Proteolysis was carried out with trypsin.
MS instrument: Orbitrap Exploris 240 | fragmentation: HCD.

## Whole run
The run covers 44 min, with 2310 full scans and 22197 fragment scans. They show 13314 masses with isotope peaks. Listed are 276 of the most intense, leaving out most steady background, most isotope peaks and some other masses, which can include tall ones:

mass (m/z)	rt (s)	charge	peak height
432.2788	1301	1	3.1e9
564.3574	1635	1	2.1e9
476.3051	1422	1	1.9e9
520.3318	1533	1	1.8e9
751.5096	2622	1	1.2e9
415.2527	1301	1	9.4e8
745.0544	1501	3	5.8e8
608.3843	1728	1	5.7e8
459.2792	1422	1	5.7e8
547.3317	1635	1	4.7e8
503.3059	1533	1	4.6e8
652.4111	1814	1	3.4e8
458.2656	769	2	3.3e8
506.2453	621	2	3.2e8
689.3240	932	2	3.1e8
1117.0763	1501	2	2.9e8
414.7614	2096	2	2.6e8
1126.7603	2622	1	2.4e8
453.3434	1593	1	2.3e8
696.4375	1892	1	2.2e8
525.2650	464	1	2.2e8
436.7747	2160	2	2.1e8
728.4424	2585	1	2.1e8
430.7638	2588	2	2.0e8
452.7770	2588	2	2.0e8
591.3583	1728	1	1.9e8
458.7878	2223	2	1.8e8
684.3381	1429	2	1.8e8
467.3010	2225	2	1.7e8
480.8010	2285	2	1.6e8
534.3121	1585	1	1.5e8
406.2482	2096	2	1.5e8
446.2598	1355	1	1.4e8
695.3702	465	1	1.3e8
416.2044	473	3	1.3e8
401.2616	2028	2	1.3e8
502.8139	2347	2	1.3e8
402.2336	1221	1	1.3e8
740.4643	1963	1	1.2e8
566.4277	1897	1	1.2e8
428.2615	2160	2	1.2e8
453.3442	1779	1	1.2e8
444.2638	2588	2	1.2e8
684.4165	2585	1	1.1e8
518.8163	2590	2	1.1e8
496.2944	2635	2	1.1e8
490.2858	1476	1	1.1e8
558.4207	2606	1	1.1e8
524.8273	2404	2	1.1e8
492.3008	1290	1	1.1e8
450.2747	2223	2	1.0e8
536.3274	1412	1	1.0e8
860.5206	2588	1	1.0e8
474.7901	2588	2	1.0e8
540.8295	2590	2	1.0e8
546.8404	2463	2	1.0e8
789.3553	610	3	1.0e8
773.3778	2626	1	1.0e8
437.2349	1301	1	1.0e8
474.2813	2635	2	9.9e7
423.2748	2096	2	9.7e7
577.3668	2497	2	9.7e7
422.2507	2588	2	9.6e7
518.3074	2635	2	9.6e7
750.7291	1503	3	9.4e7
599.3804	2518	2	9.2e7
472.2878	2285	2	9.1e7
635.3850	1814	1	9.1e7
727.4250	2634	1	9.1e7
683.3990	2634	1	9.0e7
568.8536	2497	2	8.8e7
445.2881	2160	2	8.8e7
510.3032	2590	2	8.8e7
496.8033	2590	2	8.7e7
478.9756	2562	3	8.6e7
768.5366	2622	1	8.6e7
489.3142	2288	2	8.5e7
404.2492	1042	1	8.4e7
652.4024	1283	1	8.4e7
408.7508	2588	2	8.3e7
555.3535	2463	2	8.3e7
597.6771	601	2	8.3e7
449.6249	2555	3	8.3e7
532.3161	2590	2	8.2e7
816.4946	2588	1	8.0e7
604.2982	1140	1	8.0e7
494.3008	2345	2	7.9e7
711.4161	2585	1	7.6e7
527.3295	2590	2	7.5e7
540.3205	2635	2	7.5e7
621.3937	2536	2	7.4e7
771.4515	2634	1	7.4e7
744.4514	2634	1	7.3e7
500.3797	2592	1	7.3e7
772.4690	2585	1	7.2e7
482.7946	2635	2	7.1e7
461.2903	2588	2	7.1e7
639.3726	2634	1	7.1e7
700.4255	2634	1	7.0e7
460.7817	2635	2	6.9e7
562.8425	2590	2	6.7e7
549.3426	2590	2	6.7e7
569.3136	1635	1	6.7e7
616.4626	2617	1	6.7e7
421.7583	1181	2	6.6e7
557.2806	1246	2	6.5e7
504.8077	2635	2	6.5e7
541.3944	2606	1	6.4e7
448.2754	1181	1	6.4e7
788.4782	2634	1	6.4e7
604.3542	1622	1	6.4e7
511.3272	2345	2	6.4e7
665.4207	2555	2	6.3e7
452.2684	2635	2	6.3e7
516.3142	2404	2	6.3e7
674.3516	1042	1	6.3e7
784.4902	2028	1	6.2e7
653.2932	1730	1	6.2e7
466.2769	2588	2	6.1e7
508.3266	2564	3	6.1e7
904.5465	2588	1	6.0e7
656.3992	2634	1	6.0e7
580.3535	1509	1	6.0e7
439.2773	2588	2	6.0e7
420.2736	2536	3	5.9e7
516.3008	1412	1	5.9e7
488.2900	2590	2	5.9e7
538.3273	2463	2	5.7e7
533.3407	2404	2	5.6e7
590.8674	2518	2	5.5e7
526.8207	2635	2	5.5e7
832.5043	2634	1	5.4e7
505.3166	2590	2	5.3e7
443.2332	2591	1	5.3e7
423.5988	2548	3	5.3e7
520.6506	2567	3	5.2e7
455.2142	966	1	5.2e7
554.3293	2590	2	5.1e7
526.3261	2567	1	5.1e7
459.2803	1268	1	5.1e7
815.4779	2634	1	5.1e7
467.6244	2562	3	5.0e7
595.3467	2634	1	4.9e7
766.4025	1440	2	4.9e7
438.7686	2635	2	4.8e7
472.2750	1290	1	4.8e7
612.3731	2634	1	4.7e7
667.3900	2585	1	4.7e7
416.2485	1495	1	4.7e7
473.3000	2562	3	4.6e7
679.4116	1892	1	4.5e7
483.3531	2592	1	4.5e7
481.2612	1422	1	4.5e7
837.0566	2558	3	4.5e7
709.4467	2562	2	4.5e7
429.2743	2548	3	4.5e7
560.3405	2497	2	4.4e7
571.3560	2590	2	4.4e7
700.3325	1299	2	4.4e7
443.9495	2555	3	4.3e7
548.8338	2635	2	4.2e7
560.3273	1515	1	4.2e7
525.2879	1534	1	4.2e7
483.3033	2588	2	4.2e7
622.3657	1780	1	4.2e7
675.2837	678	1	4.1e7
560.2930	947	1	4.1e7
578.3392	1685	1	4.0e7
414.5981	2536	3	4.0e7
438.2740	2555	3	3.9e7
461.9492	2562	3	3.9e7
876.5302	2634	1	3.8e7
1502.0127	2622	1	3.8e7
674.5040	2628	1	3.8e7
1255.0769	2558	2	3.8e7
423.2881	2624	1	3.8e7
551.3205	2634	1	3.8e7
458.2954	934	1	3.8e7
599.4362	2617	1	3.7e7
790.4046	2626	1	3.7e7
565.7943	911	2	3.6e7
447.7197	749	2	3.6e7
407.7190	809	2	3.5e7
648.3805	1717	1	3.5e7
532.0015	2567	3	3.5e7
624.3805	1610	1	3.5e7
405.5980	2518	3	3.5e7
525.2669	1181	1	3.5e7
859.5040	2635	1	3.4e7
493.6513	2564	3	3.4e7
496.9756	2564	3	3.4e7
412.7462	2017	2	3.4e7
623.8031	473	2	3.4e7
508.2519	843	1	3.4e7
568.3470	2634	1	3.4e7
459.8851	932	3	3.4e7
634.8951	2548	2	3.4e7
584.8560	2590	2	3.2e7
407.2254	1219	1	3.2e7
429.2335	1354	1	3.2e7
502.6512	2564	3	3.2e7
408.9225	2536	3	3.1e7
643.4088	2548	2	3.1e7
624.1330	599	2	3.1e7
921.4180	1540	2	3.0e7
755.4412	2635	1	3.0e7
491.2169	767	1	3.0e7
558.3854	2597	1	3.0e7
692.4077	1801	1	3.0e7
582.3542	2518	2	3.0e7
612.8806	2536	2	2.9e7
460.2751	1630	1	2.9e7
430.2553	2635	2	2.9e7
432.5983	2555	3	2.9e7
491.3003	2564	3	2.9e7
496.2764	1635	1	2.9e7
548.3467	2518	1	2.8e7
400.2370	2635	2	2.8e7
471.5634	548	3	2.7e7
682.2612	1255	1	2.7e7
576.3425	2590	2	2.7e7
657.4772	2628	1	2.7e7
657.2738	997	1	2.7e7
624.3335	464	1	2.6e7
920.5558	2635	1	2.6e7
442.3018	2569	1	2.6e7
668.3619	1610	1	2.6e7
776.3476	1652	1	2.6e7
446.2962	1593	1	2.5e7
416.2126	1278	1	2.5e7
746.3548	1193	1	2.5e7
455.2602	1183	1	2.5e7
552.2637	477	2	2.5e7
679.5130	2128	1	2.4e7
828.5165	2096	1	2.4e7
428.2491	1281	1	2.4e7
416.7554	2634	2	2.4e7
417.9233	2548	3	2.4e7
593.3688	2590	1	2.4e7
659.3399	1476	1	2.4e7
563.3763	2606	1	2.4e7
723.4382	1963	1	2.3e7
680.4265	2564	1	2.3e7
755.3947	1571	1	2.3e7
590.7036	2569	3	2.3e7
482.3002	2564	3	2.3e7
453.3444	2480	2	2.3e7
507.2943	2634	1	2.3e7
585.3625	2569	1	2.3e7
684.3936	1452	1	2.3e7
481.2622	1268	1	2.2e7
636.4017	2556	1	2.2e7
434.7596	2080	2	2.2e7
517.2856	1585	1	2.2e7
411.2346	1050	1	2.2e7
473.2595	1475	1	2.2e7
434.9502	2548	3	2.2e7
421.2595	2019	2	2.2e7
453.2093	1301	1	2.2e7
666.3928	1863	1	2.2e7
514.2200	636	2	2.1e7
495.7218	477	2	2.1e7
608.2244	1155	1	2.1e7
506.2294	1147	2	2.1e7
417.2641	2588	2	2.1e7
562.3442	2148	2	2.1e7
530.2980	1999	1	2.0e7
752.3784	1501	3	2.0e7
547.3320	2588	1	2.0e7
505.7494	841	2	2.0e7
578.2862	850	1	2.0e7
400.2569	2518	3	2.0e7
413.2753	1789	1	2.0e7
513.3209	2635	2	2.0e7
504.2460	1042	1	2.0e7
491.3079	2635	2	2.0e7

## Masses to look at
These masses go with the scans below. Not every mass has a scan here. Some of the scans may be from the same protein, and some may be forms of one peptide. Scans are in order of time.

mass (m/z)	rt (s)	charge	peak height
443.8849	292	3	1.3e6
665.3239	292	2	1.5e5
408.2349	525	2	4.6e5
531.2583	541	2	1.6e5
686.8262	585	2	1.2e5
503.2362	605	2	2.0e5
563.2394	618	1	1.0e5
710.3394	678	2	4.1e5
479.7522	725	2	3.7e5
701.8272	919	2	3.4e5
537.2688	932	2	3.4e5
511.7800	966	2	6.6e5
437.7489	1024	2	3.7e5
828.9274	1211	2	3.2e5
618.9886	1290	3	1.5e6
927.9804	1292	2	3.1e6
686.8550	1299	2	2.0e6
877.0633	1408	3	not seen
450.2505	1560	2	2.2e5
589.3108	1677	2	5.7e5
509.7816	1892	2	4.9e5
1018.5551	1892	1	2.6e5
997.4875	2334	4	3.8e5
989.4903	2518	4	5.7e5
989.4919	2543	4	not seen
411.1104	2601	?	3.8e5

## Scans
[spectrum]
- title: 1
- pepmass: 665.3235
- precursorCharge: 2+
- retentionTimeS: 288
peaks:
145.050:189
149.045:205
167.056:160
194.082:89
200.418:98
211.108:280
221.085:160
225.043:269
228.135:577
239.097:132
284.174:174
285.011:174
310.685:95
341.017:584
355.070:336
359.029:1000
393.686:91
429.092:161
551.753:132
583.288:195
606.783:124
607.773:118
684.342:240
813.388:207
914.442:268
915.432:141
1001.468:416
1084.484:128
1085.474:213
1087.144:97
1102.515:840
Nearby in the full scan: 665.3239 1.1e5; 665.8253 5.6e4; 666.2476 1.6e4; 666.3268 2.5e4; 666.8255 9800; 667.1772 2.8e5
Likeliest peptide: VQTSTETGNQHK (confidence 99%)
Explained peaks: 211.108 (b2-NH3) | 228.135 (b2) | 284.174 (y2) | 551.753 (y10++) | 583.288 (y5) | 606.783 (y11-H2O++) | 684.342 (y6) | 813.388 (y7) | 914.442 (y8) | 1001.468 (y9) | 1084.484 (y10-H2O) | 1085.474 (y10-NH3) | 1102.515 (y10)

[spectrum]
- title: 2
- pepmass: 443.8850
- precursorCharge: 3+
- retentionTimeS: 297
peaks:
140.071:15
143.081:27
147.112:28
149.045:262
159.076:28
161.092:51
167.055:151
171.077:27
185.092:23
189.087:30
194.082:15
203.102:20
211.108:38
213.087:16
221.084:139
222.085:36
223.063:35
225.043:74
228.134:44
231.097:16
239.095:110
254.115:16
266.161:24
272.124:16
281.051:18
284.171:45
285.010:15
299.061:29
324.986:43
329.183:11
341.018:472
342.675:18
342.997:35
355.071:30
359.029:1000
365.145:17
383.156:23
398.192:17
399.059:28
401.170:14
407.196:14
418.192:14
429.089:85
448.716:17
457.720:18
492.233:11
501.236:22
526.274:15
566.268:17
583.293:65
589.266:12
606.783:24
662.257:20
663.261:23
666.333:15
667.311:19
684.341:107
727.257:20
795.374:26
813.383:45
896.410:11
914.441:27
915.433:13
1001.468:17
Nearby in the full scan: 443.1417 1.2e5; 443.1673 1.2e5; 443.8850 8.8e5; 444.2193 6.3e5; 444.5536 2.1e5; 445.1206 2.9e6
Same neutral mass as scan 1, at another charge and at about the same time. Recurring here: scan 1's b2, y2, y5, y6, y7, y8 and y9.
Likeliest peptide: VQTSTETGNQHK (confidence 99%)
Explained peaks: 147.112 (y1) | 211.108 (b2-NH3) | 228.134 (b2) | 266.161 (y2-H2O) | 284.171 (y2) | 329.183 (b3) | 342.675 (y6++) | 398.192 (y7-H2O++) | 407.196 (y7++) | 448.716 (y8-H2O++) | 457.720 (y8++) | 492.233 (y9-H2O++) | 501.236 (y9++) | 526.274 (y4) | 566.268 (y5-NH3) | 583.293 (y5) | 606.783 (y11-H2O++) | 666.333 (y6-H2O) | 667.311 (y6-NH3) | 684.341 (y6) | 795.374 (y7-H2O) | 813.383 (y7) | 914.441 (y8) | 1001.468 (y9)

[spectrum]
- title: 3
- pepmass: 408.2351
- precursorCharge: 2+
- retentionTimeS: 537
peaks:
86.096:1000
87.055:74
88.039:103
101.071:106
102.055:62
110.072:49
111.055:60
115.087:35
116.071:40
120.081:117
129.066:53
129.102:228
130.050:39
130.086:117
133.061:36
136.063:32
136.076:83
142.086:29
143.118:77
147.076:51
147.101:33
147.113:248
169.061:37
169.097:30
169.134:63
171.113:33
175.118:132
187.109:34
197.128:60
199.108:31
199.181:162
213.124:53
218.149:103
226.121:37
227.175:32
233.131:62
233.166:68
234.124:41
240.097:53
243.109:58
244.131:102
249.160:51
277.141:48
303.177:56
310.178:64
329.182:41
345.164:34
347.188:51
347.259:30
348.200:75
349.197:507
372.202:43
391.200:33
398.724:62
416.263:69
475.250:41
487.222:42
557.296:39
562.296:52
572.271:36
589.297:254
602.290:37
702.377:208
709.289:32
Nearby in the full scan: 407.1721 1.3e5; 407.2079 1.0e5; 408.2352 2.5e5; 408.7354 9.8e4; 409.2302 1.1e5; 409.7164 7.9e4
Likeliest peptide: ILNQEAK (confidence 99%)
Explained peaks: 86.096 (L/I immonium) | 87.055 (N immonium) | 101.071 (Q immonium) | 102.055 (E immonium) | 129.102 (y1-H2O) | 130.086 (y1-NH3) | 147.113 (y1) | 199.181 (a2) | 218.149 (y2) | 227.175 (b2) | 329.182 (y3-H2O) | 347.188 (y3) | 475.250 (y4) | 572.271 (y5-NH3) | 589.297 (y5) | 702.377 (y6)

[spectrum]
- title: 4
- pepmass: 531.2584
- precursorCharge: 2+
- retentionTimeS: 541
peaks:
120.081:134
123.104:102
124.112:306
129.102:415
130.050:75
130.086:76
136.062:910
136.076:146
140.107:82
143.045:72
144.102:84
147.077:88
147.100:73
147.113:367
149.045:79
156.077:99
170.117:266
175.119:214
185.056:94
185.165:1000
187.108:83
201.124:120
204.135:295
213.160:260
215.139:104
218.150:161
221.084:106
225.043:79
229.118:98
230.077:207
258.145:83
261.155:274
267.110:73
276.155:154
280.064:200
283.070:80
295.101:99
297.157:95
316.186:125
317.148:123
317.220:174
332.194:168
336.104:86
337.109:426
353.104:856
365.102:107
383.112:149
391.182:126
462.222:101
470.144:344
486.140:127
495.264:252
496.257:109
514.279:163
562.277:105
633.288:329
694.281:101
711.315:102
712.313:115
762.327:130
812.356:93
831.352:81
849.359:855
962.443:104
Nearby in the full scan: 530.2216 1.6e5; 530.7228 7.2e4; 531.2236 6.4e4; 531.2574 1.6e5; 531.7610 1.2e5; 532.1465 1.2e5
Likeliest peptide: VLSEGNADEK (confidence 99%)
Explained peaks: 129.102 (y1-H2O) | 130.086 (y1-NH3) | 147.113 (y1) | 185.165 (a2) | 213.160 (b2) | 258.145 (y2-H2O) | 276.155 (y2) | 317.148 (y6++) | 391.182 (y3) | 462.222 (y4) | 633.288 (y6) | 762.327 (y7) | 831.352 (y8-H2O) | 849.359 (y8) | 962.443 (y9)

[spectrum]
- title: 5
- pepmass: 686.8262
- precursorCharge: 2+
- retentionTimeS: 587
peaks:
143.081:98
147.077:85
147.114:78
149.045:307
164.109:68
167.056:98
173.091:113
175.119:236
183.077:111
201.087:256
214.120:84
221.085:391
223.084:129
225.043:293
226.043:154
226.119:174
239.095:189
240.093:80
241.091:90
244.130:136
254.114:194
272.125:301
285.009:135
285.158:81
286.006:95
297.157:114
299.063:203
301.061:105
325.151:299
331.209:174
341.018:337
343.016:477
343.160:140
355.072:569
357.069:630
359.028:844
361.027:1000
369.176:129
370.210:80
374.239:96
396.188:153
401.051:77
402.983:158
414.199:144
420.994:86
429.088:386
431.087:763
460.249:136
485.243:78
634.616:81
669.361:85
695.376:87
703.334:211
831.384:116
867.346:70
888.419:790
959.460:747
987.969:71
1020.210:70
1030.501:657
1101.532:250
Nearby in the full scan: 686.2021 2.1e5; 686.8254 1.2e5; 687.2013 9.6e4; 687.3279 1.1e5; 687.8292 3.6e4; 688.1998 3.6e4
Likeliest peptide: EAAAAAGQQDEGVR (confidence 99%)
Explained peaks: 173.091 (a2) | 175.119 (y1) | 183.077 (b2-H2O) | 201.087 (b2) | 214.120 (int(AAA)) | 244.130 (a3) | 254.114 (b3-H2O) | 272.125 (b3) | 285.158 (int(AAAA)) | 325.151 (b4-H2O) | 331.209 (y3) | 343.160 (b4) | 396.188 (b5-H2O) | 414.199 (b5) | 460.249 (y4) | 485.243 (b6) | 703.334 (y6) | 831.384 (y7) | 888.419 (y8) | 959.460 (y9) | 1030.501 (y10) | 1101.532 (y11)

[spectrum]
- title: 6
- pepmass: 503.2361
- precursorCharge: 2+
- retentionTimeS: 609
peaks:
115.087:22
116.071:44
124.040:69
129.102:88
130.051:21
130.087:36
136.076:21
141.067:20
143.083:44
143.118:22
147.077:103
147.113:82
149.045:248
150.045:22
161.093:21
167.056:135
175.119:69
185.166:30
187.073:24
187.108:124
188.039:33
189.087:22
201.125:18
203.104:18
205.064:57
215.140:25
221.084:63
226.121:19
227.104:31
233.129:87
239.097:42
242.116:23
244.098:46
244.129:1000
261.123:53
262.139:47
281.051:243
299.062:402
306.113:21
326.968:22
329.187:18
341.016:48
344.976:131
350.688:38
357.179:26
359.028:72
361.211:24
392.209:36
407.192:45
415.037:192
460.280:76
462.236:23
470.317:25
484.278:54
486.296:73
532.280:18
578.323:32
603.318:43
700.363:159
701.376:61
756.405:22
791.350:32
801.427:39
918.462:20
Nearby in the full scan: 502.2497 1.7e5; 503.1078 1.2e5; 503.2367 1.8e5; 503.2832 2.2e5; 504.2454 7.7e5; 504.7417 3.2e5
Likeliest peptide: GM(+15.99)TPAEVER (confidence 90%)
Explained peaks: 141.067 (b2-CH4SO) | 175.119 (y1) | 205.064 (b2) | 242.116 (b3-CH4SO) | 306.113 (b3) | 350.688 (y6++) | 392.209 (y7-H2O++) | 532.280 (y4) | 603.318 (y5) | 700.363 (y6)

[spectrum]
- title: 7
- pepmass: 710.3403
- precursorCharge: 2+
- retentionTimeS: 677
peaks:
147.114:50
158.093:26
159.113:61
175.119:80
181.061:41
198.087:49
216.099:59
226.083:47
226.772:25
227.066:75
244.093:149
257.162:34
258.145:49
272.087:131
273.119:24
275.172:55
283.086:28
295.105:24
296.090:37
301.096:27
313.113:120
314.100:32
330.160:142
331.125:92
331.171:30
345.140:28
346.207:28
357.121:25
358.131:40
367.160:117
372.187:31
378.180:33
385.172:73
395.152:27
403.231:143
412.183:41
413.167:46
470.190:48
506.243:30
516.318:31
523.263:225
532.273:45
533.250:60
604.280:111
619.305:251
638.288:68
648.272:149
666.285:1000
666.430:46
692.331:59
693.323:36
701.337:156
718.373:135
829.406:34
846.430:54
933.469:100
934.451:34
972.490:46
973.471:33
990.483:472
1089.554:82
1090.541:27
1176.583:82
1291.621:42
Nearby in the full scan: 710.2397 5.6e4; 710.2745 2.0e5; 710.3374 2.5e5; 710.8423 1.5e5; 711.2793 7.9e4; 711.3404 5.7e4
Likeliest peptide: QDSVGSQVSEGAQK (confidence 99%)
Explained peaks: 147.114 (y1) | 216.099 (a2) | 226.083 (b2-H2O) | 227.066 (b2-NH3) | 244.093 (b2) | 257.162 (y2-H2O) | 258.145 (y2-NH3) | 273.119 (int(GSQ)) | 275.172 (y2) | 313.113 (b3-H2O) | 314.100 (b3-NH3) | 331.125 (b3) | 345.140 (int(SEGA)) | 346.207 (y3) | 372.187 (int(VGSQ)) | 403.231 (y4) | 412.183 (b4-H2O) | 413.167 (b4-NH3) | 470.190 (b5-NH3) | 532.273 (y5) | 619.305 (y6) | 701.337 (prec-H2O++) | 718.373 (y7) | 829.406 (y8-NH3) | 846.430 (y8) | 933.469 (y9) | 972.490 (y10-H2O) | 973.471 (y10-NH3) | 990.483 (y10) | 1089.554 (y11) | 1176.583 (y12) | 1291.621 (y13)

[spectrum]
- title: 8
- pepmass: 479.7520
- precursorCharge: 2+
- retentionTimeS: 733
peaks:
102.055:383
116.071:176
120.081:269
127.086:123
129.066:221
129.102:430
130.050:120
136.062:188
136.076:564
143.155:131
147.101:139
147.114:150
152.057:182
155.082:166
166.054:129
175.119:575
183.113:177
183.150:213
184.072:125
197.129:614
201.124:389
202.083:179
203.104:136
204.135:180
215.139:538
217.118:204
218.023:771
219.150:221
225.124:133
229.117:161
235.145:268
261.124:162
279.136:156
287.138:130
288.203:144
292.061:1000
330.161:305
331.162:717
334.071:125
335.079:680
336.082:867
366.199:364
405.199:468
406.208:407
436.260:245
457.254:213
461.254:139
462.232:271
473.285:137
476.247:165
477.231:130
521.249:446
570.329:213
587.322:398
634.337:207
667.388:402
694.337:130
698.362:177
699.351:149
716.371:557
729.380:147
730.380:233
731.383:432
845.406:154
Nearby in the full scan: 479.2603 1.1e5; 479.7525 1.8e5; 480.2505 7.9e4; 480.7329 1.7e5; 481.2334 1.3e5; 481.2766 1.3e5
Likeliest peptide: EIENNAIR (confidence 99%)
Explained peaks: 102.055 (a1) | 175.119 (y1) | 215.139 (a2) | 225.124 (b2-H2O) | 288.203 (y2) | 473.285 (y4) | 587.322 (y5) | 698.362 (y6-H2O) | 699.351 (y6-NH3) | 716.371 (y6)

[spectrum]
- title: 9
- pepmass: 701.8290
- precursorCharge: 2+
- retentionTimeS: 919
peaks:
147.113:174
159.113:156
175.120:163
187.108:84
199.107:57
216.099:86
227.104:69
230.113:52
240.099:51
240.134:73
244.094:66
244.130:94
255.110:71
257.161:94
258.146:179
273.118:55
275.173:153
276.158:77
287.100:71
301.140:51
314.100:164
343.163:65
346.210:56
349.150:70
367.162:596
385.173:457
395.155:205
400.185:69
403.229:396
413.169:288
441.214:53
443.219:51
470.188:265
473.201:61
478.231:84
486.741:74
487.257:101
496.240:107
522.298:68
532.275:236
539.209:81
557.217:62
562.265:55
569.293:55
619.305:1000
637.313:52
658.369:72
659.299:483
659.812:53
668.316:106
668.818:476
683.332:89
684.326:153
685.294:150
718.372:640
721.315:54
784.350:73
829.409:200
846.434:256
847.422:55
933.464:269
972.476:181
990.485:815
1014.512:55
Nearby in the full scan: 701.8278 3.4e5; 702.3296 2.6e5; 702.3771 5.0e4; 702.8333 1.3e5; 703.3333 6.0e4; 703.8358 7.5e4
Compared with scan 7, this peptide measures about 17.02 Da lighter. Shared peaks include that scan's y3, y4, y5, y6, y7, y8, y9 and y10. Moved by the same mass: scan 7's b3 to 314.100.
Likeliest peptide: (-17.03)-QDSVGSQVSEGAQK (confidence 99%)
Explained peaks: 147.113 (y1) | 159.113 (int(SV-CO)) | 187.108 (int(SV)) | 216.099 (int(SQ)) | 244.130 (int(SVG)) | 255.110 (int(GSQ-H2O)) | 257.161 (y2-H2O) | 258.146 (y2-NH3) | 273.118 (int(GSQ)) | 275.173 (y2) | 314.100 (b3) | 346.210 (y3) | 385.173 (a4) | 395.155 (b4-H2O) | 403.229 (y4) | 413.169 (b4) | 470.188 (b5) | 486.741 (y10-H2O++) | 532.275 (y5) | 539.209 (b6-H2O) | 557.217 (b6) | 619.305 (y6) | 637.313 (y13-H2O++) | 718.372 (y7) | 784.350 (b8) | 829.409 (y8-NH3) | 846.434 (y8) | 933.464 (y9) | 972.476 (y10-H2O) | 990.485 (y10)

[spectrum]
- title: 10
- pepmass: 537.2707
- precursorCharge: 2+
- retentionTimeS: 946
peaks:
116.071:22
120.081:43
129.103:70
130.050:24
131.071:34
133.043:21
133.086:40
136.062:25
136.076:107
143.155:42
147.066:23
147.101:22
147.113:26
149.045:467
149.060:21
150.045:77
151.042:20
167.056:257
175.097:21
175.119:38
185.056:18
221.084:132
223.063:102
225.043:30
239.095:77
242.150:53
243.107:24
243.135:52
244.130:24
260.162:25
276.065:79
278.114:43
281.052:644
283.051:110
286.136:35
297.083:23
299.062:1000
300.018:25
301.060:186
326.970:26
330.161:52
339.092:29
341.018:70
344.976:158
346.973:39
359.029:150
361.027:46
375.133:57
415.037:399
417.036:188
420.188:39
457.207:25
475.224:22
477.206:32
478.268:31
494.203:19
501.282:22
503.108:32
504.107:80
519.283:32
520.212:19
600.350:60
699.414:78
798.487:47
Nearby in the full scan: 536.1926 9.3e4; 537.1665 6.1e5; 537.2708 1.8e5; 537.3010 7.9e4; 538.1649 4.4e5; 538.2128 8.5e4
Likeliest peptide: C(+57.02)DVVVQTPR (confidence 90%)
Explained peaks: 133.043 (a1) | 175.119 (y1) | 276.065 (b2) | 375.133 (b3) | 501.282 (y4) | 600.350 (y5) | 699.414 (y6) | 798.487 (y7)

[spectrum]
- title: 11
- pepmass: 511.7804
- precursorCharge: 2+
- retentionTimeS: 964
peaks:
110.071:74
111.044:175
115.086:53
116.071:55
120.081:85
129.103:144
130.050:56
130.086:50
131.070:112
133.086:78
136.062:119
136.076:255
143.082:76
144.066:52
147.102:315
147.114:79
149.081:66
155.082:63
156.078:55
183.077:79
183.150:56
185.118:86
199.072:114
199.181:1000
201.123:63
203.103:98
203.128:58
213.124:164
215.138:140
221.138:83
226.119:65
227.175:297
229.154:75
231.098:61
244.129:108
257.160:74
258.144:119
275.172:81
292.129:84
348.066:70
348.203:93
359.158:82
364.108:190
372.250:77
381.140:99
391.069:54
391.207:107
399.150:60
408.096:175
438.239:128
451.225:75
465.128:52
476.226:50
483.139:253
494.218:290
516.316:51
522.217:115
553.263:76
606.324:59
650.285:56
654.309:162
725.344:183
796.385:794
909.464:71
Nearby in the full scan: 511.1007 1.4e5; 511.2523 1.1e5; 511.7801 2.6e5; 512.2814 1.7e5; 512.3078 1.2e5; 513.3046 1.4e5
Likeliest peptide: LIAATDYQK (confidence 99%)
Explained peaks: 129.103 (y1-H2O) | 130.086 (y1-NH3) | 136.076 (Y immonium) | 147.114 (y1) | 199.181 (a2) | 226.119 (int(AAT-H2O)) | 227.175 (b2) | 244.129 (int(AAT)) | 257.160 (y2-H2O) | 258.144 (y2-NH3) | 275.172 (y2) | 359.158 (int(AATD)) | 438.239 (y3) | 553.263 (y4) | 654.309 (y5) | 725.344 (y6) | 796.385 (y7) | 909.464 (y8)

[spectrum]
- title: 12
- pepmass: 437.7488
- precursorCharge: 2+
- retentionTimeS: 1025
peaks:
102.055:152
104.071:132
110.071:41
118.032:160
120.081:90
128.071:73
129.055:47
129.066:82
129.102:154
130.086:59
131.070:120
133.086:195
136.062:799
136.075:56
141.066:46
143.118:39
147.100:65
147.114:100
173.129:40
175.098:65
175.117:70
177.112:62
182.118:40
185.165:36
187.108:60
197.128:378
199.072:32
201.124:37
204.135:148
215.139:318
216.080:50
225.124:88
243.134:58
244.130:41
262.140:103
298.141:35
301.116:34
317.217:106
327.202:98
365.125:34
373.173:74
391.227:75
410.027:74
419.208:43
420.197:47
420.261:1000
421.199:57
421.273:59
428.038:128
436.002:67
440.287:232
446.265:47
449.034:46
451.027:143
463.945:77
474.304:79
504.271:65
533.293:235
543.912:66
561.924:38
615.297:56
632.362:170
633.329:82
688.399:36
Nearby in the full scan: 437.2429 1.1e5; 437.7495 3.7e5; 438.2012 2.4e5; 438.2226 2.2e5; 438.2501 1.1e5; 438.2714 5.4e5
Likeliest peptide: EIVSEIGK (confidence 99%)
Explained peaks: 102.055 (a1) | 129.102 (y1-H2O) | 130.086 (y1-NH3) | 147.114 (y1) | 187.108 (y2-NH3) | 204.135 (y2) | 215.139 (a2) | 225.124 (b2-H2O) | 243.134 (b2) | 317.217 (y3) | 446.265 (y4) | 533.293 (y5) | 632.362 (y6)

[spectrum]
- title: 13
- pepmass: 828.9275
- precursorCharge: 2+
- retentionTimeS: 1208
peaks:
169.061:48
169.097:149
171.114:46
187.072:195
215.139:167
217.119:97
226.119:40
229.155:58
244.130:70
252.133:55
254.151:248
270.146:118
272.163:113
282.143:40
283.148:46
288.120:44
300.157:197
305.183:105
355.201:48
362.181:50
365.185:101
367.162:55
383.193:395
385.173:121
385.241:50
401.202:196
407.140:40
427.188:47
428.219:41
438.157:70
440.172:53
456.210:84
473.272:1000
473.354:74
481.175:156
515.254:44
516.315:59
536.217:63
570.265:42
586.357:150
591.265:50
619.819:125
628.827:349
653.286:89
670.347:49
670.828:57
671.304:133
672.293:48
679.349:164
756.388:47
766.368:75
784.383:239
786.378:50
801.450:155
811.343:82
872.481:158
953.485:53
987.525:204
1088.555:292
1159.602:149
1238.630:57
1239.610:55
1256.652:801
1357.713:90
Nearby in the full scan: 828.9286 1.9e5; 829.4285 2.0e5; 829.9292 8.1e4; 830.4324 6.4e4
Likeliest peptide: EGITPATDASQIPASAK (confidence 99%)
Explained peaks: 169.061 (b2-H2O) | 169.097 (int(PA)) | 171.114 (int(GI)) | 187.072 (b2) | 215.139 (int(IT)) | 252.133 (int(TPA-H2O)) | 270.146 (int(TPA)) | 272.163 (a3) | 282.143 (b3-H2O) | 288.120 (int(ATD)) | 300.157 (b3) | 305.183 (y3) | 383.193 (b4-H2O) | 385.173 (int(PATD)) | 401.202 (b4) | 456.210 (int(PATDA)) | 473.272 (y5) | 586.357 (y6) | 619.819 (y13-H2O++) | 628.827 (y13++) | 670.347 (b7) | 670.828 (y14-NH3++) | 679.349 (y14++) | 801.450 (y8) | 872.481 (y9) | 987.525 (y10) | 1088.555 (y11) | 1159.602 (y12) | 1238.630 (y13-H2O) | 1239.610 (y13-NH3) | 1256.652 (y13) | 1357.713 (y14)

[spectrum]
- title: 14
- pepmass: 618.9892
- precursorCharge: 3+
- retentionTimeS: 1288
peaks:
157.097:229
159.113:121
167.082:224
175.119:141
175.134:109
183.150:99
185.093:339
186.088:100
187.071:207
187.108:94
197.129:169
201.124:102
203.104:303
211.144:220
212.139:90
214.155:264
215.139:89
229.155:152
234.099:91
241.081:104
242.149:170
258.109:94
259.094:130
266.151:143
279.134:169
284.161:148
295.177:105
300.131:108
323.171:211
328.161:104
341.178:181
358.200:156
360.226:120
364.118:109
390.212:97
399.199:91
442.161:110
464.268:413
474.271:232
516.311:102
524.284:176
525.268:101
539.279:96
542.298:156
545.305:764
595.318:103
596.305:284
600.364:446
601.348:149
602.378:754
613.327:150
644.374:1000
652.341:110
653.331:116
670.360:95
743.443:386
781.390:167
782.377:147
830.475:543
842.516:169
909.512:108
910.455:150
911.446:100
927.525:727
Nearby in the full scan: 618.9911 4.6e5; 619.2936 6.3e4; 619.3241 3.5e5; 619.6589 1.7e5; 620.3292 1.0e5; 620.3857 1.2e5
Likeliest peptide: QIVSNAGEEPSVVANNVK (confidence 99%)
Explained peaks: 157.097 (int(PS-CO)) | 159.113 (int(VS-CO)) | 167.082 (int(PS-H2O)) | 185.093 (int(PS)) | 186.088 (int(NA)) | 187.071 (int(GE)) | 187.108 (int(VS)) | 214.155 (a2) | 229.155 (y2-NH3) | 241.081 (int(EE-H2O)) | 242.149 (b2) | 258.109 (int(AGE)) | 259.094 (int(EE)) | 266.151 (int(PSV-H2O)) | 284.161 (int(PSV)) | 300.131 (int(ANN)) | 328.161 (int(NNV)) | 360.226 (y3) | 399.199 (int(VANN)) | 464.268 (y9++) | 474.271 (y4) | 524.284 (b5-H2O) | 525.268 (b5-NH3) | 542.298 (b5) | 545.305 (y5) | 595.318 (b6-H2O) | 596.305 (b6-NH3) | 613.327 (b6) | 644.374 (y6) | 652.341 (b7-H2O) | 653.331 (b7-NH3) | 670.360 (b7) | 743.443 (y7) | 781.390 (b8-H2O) | 782.377 (b8-NH3) | 830.475 (y8) | 909.512 (y9-H2O) | 927.525 (y9)

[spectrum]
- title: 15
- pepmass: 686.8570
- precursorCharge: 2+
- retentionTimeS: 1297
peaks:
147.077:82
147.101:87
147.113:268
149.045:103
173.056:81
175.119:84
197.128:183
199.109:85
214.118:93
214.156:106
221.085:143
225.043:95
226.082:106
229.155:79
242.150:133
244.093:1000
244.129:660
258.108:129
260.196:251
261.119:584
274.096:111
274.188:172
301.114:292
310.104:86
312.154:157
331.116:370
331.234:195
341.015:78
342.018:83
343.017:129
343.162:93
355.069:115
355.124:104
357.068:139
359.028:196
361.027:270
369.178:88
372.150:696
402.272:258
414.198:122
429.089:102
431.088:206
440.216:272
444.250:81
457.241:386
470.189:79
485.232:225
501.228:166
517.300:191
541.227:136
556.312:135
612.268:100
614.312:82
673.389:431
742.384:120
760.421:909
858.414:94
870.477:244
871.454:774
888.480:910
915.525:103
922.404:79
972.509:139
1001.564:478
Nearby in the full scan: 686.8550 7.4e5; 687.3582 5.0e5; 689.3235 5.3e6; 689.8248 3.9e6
Likeliest peptide: AGDQIQSGVDAAIK (confidence 99%)
Explained peaks: 147.113 (y1) | 173.056 (int(GD)) | 214.156 (int(QI-CO)) | 226.082 (b3-H2O) | 242.150 (int(QI)) | 244.093 (b3) | 244.129 (int(SGV)) | 258.108 (int(DAA)) | 260.196 (y2) | 301.114 (int(GDQ)) | 331.234 (y3) | 343.162 (int(GVDA)) | 355.124 (b4-NH3) | 372.150 (b4) | 402.272 (y4) | 414.198 (int(GDQI)) | 457.241 (a5) | 485.232 (b5) | 517.300 (y5) | 556.312 (y11-H2O++) | 614.312 (y12-NH3++) | 673.389 (y7) | 760.421 (y8) | 870.477 (y9-H2O) | 871.454 (y9-NH3) | 888.480 (y9) | 1001.564 (y10)

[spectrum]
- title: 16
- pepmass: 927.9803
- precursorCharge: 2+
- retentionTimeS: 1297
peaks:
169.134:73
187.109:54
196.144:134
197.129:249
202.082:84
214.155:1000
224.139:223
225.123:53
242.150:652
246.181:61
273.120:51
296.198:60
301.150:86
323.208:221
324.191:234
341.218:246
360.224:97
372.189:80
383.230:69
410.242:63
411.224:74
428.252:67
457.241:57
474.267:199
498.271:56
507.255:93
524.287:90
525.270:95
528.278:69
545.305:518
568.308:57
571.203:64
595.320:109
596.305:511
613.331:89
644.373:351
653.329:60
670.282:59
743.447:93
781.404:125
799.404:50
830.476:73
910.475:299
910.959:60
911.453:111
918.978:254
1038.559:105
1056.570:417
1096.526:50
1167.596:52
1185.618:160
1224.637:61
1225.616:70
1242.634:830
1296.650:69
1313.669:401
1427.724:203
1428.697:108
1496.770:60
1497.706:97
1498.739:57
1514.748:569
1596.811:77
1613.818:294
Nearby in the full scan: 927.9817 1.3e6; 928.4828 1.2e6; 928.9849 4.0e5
The same neutral mass as scan 14, at another charge and at about the same time. Shared peaks include that scan's b2, b6, y3, y4, y5, y6, y7 and y8.
Likeliest peptide: QIVSNAGEEPSVVANNVK (confidence 98%)
Explained peaks: 187.109 (int(VS)) | 202.082 (int(SN)) | 214.155 (a2) | 224.139 (b2-H2O) | 225.123 (b2-NH3) | 242.150 (b2) | 246.181 (y2) | 273.120 (int(SNA)) | 301.150 (int(VSN)) | 323.208 (b3-H2O) | 324.191 (b3-NH3) | 341.218 (b3) | 360.224 (y3) | 372.189 (int(VSNA)) | 383.230 (int(PSVV)) | 410.242 (b4-H2O) | 411.224 (b4-NH3) | 428.252 (b4) | 457.241 (y4-NH3) | 474.267 (y4) | 524.287 (b5-H2O) | 525.270 (b5-NH3) | 528.278 (y5-NH3) | 545.305 (y5) | 568.308 (int(PSVVAN)) | 595.320 (b6-H2O) | 596.305 (b6-NH3) | 613.331 (b6) | 644.373 (y6) | 653.329 (b7-NH3) | 743.447 (y7) | 830.476 (y8) | 918.978 (prec-H2O++) | 1038.559 (y10-H2O) | 1056.570 (y10) | 1167.596 (y11-H2O) | 1185.618 (y11) | 1225.616 (y12-NH3) | 1242.634 (y12) | 1296.650 (y13-NH3) | 1313.669 (y13) | 1427.724 (y14) | 1497.706 (y15-NH3) | 1514.748 (y15) | 1613.818 (y16)

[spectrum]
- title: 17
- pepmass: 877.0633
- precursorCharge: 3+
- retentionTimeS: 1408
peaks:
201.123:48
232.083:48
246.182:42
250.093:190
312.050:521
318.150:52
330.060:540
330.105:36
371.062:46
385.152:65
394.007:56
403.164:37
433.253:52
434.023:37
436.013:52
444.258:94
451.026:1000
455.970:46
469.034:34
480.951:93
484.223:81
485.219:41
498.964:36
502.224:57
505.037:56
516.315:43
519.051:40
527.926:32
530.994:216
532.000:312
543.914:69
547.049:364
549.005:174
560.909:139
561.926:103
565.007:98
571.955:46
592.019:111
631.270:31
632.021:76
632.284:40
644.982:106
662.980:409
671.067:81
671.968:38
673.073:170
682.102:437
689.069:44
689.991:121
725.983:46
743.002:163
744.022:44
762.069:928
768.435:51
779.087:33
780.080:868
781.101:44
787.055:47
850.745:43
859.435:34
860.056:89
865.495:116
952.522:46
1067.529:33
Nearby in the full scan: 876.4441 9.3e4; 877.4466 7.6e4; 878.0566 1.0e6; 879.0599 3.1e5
Likeliest peptide: DLGEVSGESC(+57.02)QASNQDSPPNIPTAR (confidence 60%) / something unlisted (confidence 40%)
Explained peaks: 201.123 (a2) | 433.253 (y8++) | 444.258 (y4) | 768.435 (y7) | 865.495 (y8) | 952.522 (y9) | 1067.529 (y10)

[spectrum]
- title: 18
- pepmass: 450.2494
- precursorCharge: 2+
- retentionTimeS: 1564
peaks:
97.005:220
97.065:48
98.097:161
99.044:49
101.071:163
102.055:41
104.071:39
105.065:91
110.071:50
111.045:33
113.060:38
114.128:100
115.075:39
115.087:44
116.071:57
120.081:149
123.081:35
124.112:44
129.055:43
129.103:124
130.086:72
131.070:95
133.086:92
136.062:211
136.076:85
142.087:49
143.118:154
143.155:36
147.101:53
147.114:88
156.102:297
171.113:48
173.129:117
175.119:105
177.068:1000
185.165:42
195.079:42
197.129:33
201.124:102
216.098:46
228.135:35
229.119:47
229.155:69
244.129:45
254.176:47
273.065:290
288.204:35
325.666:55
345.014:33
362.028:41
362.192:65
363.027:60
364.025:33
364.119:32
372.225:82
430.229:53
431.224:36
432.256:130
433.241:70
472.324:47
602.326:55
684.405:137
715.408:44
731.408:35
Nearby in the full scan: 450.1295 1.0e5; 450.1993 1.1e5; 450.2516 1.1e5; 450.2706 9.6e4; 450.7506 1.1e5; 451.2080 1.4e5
Likeliest peptide: SQPDAIIR (confidence 90%)
Explained peaks: 101.071 (Q immonium) | 175.119 (y1) | 216.098 (b2) | 288.204 (y2) | 472.324 (y4) | 684.405 (y6)

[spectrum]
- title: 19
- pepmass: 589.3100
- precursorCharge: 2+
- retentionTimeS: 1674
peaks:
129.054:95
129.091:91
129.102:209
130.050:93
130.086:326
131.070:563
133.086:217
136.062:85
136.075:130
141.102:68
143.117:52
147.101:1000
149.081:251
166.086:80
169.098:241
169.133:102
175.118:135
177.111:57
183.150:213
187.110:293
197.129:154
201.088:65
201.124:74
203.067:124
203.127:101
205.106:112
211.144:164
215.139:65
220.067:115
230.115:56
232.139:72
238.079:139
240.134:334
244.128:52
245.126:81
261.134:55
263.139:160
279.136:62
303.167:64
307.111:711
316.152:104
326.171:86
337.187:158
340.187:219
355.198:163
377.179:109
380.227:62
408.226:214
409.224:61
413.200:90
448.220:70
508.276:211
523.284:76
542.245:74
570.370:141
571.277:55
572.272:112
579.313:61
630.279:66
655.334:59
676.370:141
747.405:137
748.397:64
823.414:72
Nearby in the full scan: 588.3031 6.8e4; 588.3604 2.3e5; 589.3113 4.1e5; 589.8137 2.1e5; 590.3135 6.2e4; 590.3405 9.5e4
Likeliest peptide: SDLPIEPAPAAP (confidence 90%)
Explained peaks: 169.098 (y2-H2O) | 187.110 (y2) | 203.067 (b2) | 240.134 (y3-H2O) | 316.152 (b3) | 337.187 (y4-H2O) | 355.198 (y4) | 413.200 (b4) | 508.276 (b5-H2O) | 523.284 (y6) | 655.334 (b6) | 747.405 (y8-H2O) | 823.414 (b8)

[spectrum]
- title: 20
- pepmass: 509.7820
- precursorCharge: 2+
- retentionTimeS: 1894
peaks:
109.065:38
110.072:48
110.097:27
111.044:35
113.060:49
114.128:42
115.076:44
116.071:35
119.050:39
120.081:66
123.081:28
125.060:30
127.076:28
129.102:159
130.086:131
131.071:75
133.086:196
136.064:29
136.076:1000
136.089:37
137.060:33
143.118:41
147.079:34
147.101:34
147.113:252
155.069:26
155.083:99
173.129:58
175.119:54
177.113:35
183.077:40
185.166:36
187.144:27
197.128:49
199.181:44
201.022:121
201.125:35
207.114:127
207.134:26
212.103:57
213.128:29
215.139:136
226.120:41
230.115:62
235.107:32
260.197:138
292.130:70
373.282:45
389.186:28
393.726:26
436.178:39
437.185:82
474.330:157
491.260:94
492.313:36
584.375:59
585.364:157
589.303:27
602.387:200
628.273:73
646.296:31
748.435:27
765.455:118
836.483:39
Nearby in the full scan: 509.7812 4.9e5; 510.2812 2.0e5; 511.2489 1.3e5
Likeliest peptide: (-17.03)-QAAYQTLLK (confidence 99%)
Explained peaks: 129.102 (y1-H2O) | 130.086 (y1-NH3) | 136.076 (Y immonium) | 147.113 (y1) | 155.083 (a2) | 183.077 (b2) | 187.144 (int(TL-CO)) | 197.128 (int(TL-H2O)) | 207.114 (int(AY-CO)) | 212.103 (int(QT-H2O)) | 215.139 (int(TL)) | 226.120 (a3) | 230.115 (int(QT)) | 235.107 (int(AY)) | 260.197 (y2) | 292.130 (int(YQ)) | 373.282 (y3) | 474.330 (y4) | 584.375 (y5-H2O) | 585.364 (y5-NH3) | 602.387 (y5) | 628.273 (b6-H2O) | 765.455 (y6) | 836.483 (y7)

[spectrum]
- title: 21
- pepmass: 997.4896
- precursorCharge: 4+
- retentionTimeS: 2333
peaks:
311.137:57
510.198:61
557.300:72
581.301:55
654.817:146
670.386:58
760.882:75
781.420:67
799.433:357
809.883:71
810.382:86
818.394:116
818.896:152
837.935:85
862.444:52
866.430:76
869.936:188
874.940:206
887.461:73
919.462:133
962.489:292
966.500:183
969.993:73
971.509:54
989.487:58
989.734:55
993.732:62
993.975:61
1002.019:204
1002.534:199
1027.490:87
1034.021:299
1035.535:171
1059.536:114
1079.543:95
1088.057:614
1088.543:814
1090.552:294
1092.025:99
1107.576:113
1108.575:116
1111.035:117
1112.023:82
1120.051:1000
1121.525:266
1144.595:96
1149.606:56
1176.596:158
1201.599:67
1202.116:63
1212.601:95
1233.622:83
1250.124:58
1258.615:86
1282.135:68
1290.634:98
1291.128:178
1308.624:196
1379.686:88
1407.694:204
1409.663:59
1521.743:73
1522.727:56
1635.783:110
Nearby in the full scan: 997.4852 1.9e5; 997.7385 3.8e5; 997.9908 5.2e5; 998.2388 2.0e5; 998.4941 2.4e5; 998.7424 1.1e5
Likeliest peptide: DIATRLEYQW(+31.99)VNNIGDAGTVGTRPDNGM(+15.99)LSLGVSYR (confidence 90%)
Explained peaks: 510.198 (int(YQW(+31.99))) | 557.300 (b5) | 581.301 (y5) | 654.817 (b10++) | 670.386 (b6) | 781.420 (y7) | 799.433 (b7) | 809.883 (b13-NH3++) | 810.382 (b13-NH3++ 13C) | 818.394 (b13++) | 818.896 (b13++ 13C) | 837.935 (y16-CH4SO++) | 866.430 (b14-NH3++) | 869.936 (y16++) | 874.940 (b14++) | 919.462 (y17++) | 962.489 (b8) | 969.993 (y18++) | 989.487 (y19-H2O++) | 1002.019 (y20-CH4SO++) | 1034.021 (y20++) | 1090.552 (b9) | 1111.035 (y22-H2O++) | 1120.051 (y22++) | 1144.595 (y23-CH4SO++) | 1176.596 (y23++) | 1212.601 (y11) | 1233.622 (y24++) | 1282.135 (b23++) | 1290.634 (y25++) | 1291.128 (y25++ 13C) | 1308.624 (b10) | 1407.694 (b11) | 1521.743 (b12) | 1635.783 (b13)

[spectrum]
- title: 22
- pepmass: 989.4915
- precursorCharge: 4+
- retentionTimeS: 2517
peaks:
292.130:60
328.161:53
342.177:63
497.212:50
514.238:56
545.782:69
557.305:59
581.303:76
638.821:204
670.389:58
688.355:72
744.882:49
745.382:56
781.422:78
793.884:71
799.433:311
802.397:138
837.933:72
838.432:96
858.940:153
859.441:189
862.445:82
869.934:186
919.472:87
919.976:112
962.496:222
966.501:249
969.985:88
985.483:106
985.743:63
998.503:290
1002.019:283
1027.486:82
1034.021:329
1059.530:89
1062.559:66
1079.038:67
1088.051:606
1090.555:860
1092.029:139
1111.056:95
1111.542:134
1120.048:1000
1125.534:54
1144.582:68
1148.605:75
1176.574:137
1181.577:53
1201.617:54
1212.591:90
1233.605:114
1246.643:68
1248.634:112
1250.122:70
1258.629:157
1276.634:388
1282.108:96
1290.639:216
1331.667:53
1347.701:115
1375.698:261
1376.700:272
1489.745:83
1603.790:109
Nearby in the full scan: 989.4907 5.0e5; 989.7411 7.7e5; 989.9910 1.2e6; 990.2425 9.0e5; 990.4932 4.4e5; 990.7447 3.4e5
Compared with scan 21, this peptide measures about 31.99 Da lighter. Shared peaks include that scan's y7, y16++, y17++, y18++, y20++, y22++, y24++ and y25++. Moved by the same mass, divided by the ion's charge: that scan's b10 to 1276.634, b10++ to 638.821, b11 to 1375.698, b12 to 1489.745, b13 to 1603.790.
Likeliest peptide: DIATRLEYQWVNNIGDAGTVGTRPDNGM(+15.99)LSLGVSYR (confidence 99%)
Explained peaks: 292.130 (int(YQ)) | 328.161 (int(VNN)) | 342.177 (int(NNI)) | 514.238 (int(WVNN)) | 545.782 (b9++) | 557.305 (b5) | 581.303 (y5) | 638.821 (b10++) | 670.389 (b6) | 688.355 (b11++) | 745.382 (b12++) | 781.422 (y7) | 793.884 (b13-NH3++) | 799.433 (b7) | 802.397 (b13++) | 837.933 (y16-CH4SO++) | 838.432 (y16-CH4SO++ 13C) | 858.940 (b14++) | 859.441 (b14++ 13C) | 869.934 (y16++) | 919.472 (y17++) | 919.976 (y17++ 13C) | 962.496 (b8) | 966.501 (y19-CH4SO++) | 969.985 (y18++) | 998.503 (y19++) | 1002.019 (y20-CH4SO++) | 1034.021 (y20++) | 1062.559 (a9) | 1088.051 (y22-CH4SO++) | 1090.555 (b9) | 1120.048 (y22++) | 1148.605 (y11-CH4SO) | 1201.617 (y24-CH4SO++) | 1233.605 (y24++) | 1248.634 (a10) | 1258.629 (b10-H2O) | 1276.634 (b10) | 1282.108 (y25-NH3++) | 1290.639 (y25++) | 1347.701 (a11) | 1375.698 (b11) | 1376.700 (b11 13C) | 1489.745 (b12) | 1603.790 (b13)

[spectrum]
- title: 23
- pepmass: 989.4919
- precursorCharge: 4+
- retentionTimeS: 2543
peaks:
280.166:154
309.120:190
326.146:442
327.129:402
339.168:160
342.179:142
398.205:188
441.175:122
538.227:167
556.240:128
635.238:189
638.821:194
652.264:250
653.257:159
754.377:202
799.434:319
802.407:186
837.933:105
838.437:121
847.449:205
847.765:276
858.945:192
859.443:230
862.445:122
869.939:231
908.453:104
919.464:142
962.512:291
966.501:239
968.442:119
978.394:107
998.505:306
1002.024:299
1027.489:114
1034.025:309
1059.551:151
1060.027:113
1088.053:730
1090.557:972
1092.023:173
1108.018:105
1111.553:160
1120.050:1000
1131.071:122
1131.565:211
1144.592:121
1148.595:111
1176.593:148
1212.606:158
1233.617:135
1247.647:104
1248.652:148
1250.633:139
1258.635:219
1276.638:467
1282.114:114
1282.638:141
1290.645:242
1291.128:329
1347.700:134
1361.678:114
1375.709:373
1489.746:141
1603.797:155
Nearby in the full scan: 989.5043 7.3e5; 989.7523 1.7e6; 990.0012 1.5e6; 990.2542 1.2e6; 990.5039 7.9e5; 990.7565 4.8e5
The same precursor as scan 22 and at about the same time. Shared peaks include scan 22's b14++, y16++, y17++, y19++, y20++, y22++, y24++ and y25++.
Likeliest peptide: DIATRLEYQWVNNIGDAGTVGTRPDNGM(+15.99)LSLGVSYR (confidence 90%)
Explained peaks: 327.129 (int(PDN)) | 342.179 (int(NNI)) | 638.821 (b10++) | 799.434 (b7) | 802.407 (b13++) | 837.933 (y16-CH4SO++) | 838.437 (y16-CH4SO++ 13C) | 858.945 (b14++) | 859.443 (b14++ 13C) | 869.939 (y16++) | 919.464 (y17++) | 962.512 (b8) | 966.501 (y19-CH4SO++) | 998.505 (y19++) | 1002.024 (y20-CH4SO++) | 1034.025 (y20++) | 1088.053 (y22-CH4SO++) | 1090.557 (b9) | 1111.553 (y22-NH3++) | 1120.050 (y22++) | 1144.592 (y23-CH4SO++) | 1176.593 (y23++) | 1212.606 (y11) | 1233.617 (y24++) | 1248.652 (a10) | 1258.635 (b10-H2O) | 1276.638 (b10) | 1282.114 (y25-NH3++) | 1290.645 (y25++) | 1375.709 (b11) | 1489.746 (b12) | 1603.797 (b13)

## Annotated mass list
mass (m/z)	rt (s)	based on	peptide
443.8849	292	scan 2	VQTSTETGNQHK
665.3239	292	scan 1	VQTSTETGNQHK
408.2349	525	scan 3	ILNQEAK
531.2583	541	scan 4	VLSEGNADEK
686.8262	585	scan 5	EAAAAAGQQDEGVR
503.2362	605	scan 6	GM(+15.99)TPAEVER
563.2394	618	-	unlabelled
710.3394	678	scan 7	QDSVGSQVSEGAQK
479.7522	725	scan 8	EIENNAIR
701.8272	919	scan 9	(-17.03)-QDSVGSQVSEGAQK
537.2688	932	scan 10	C(+57.02)DVVVQTPR
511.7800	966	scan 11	LIAATDYQK
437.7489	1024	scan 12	EIVSEIGK
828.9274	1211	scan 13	EGITPATDASQIPASAK
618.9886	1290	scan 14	QIVSNAGEEPSVVANNVK
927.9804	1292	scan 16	QIVSNAGEEPSVVANNVK
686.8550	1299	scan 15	AGDQIQSGVDAAIK
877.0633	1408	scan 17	DLGEVSGESC(+57.02)QASNQDSPPNIPTAR (uncertain)
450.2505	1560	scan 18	SQPDAIIR
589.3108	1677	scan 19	SDLPIEPAPAAP
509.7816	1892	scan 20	(-17.03)-QAAYQTLLK
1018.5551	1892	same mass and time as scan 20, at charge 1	(-17.03)-QAAYQTLLK
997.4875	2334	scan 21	DIATRLEYQW(+31.99)VNNIGDAGTVGTRPDNGM(+15.99)LSLGVSYR
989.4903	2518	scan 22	DIATRLEYQWVNNIGDAGTVGTRPDNGM(+15.99)LSLGVSYR
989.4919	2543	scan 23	DIATRLEYQWVNNIGDAGTVGTRPDNGM(+15.99)LSLGVSYR
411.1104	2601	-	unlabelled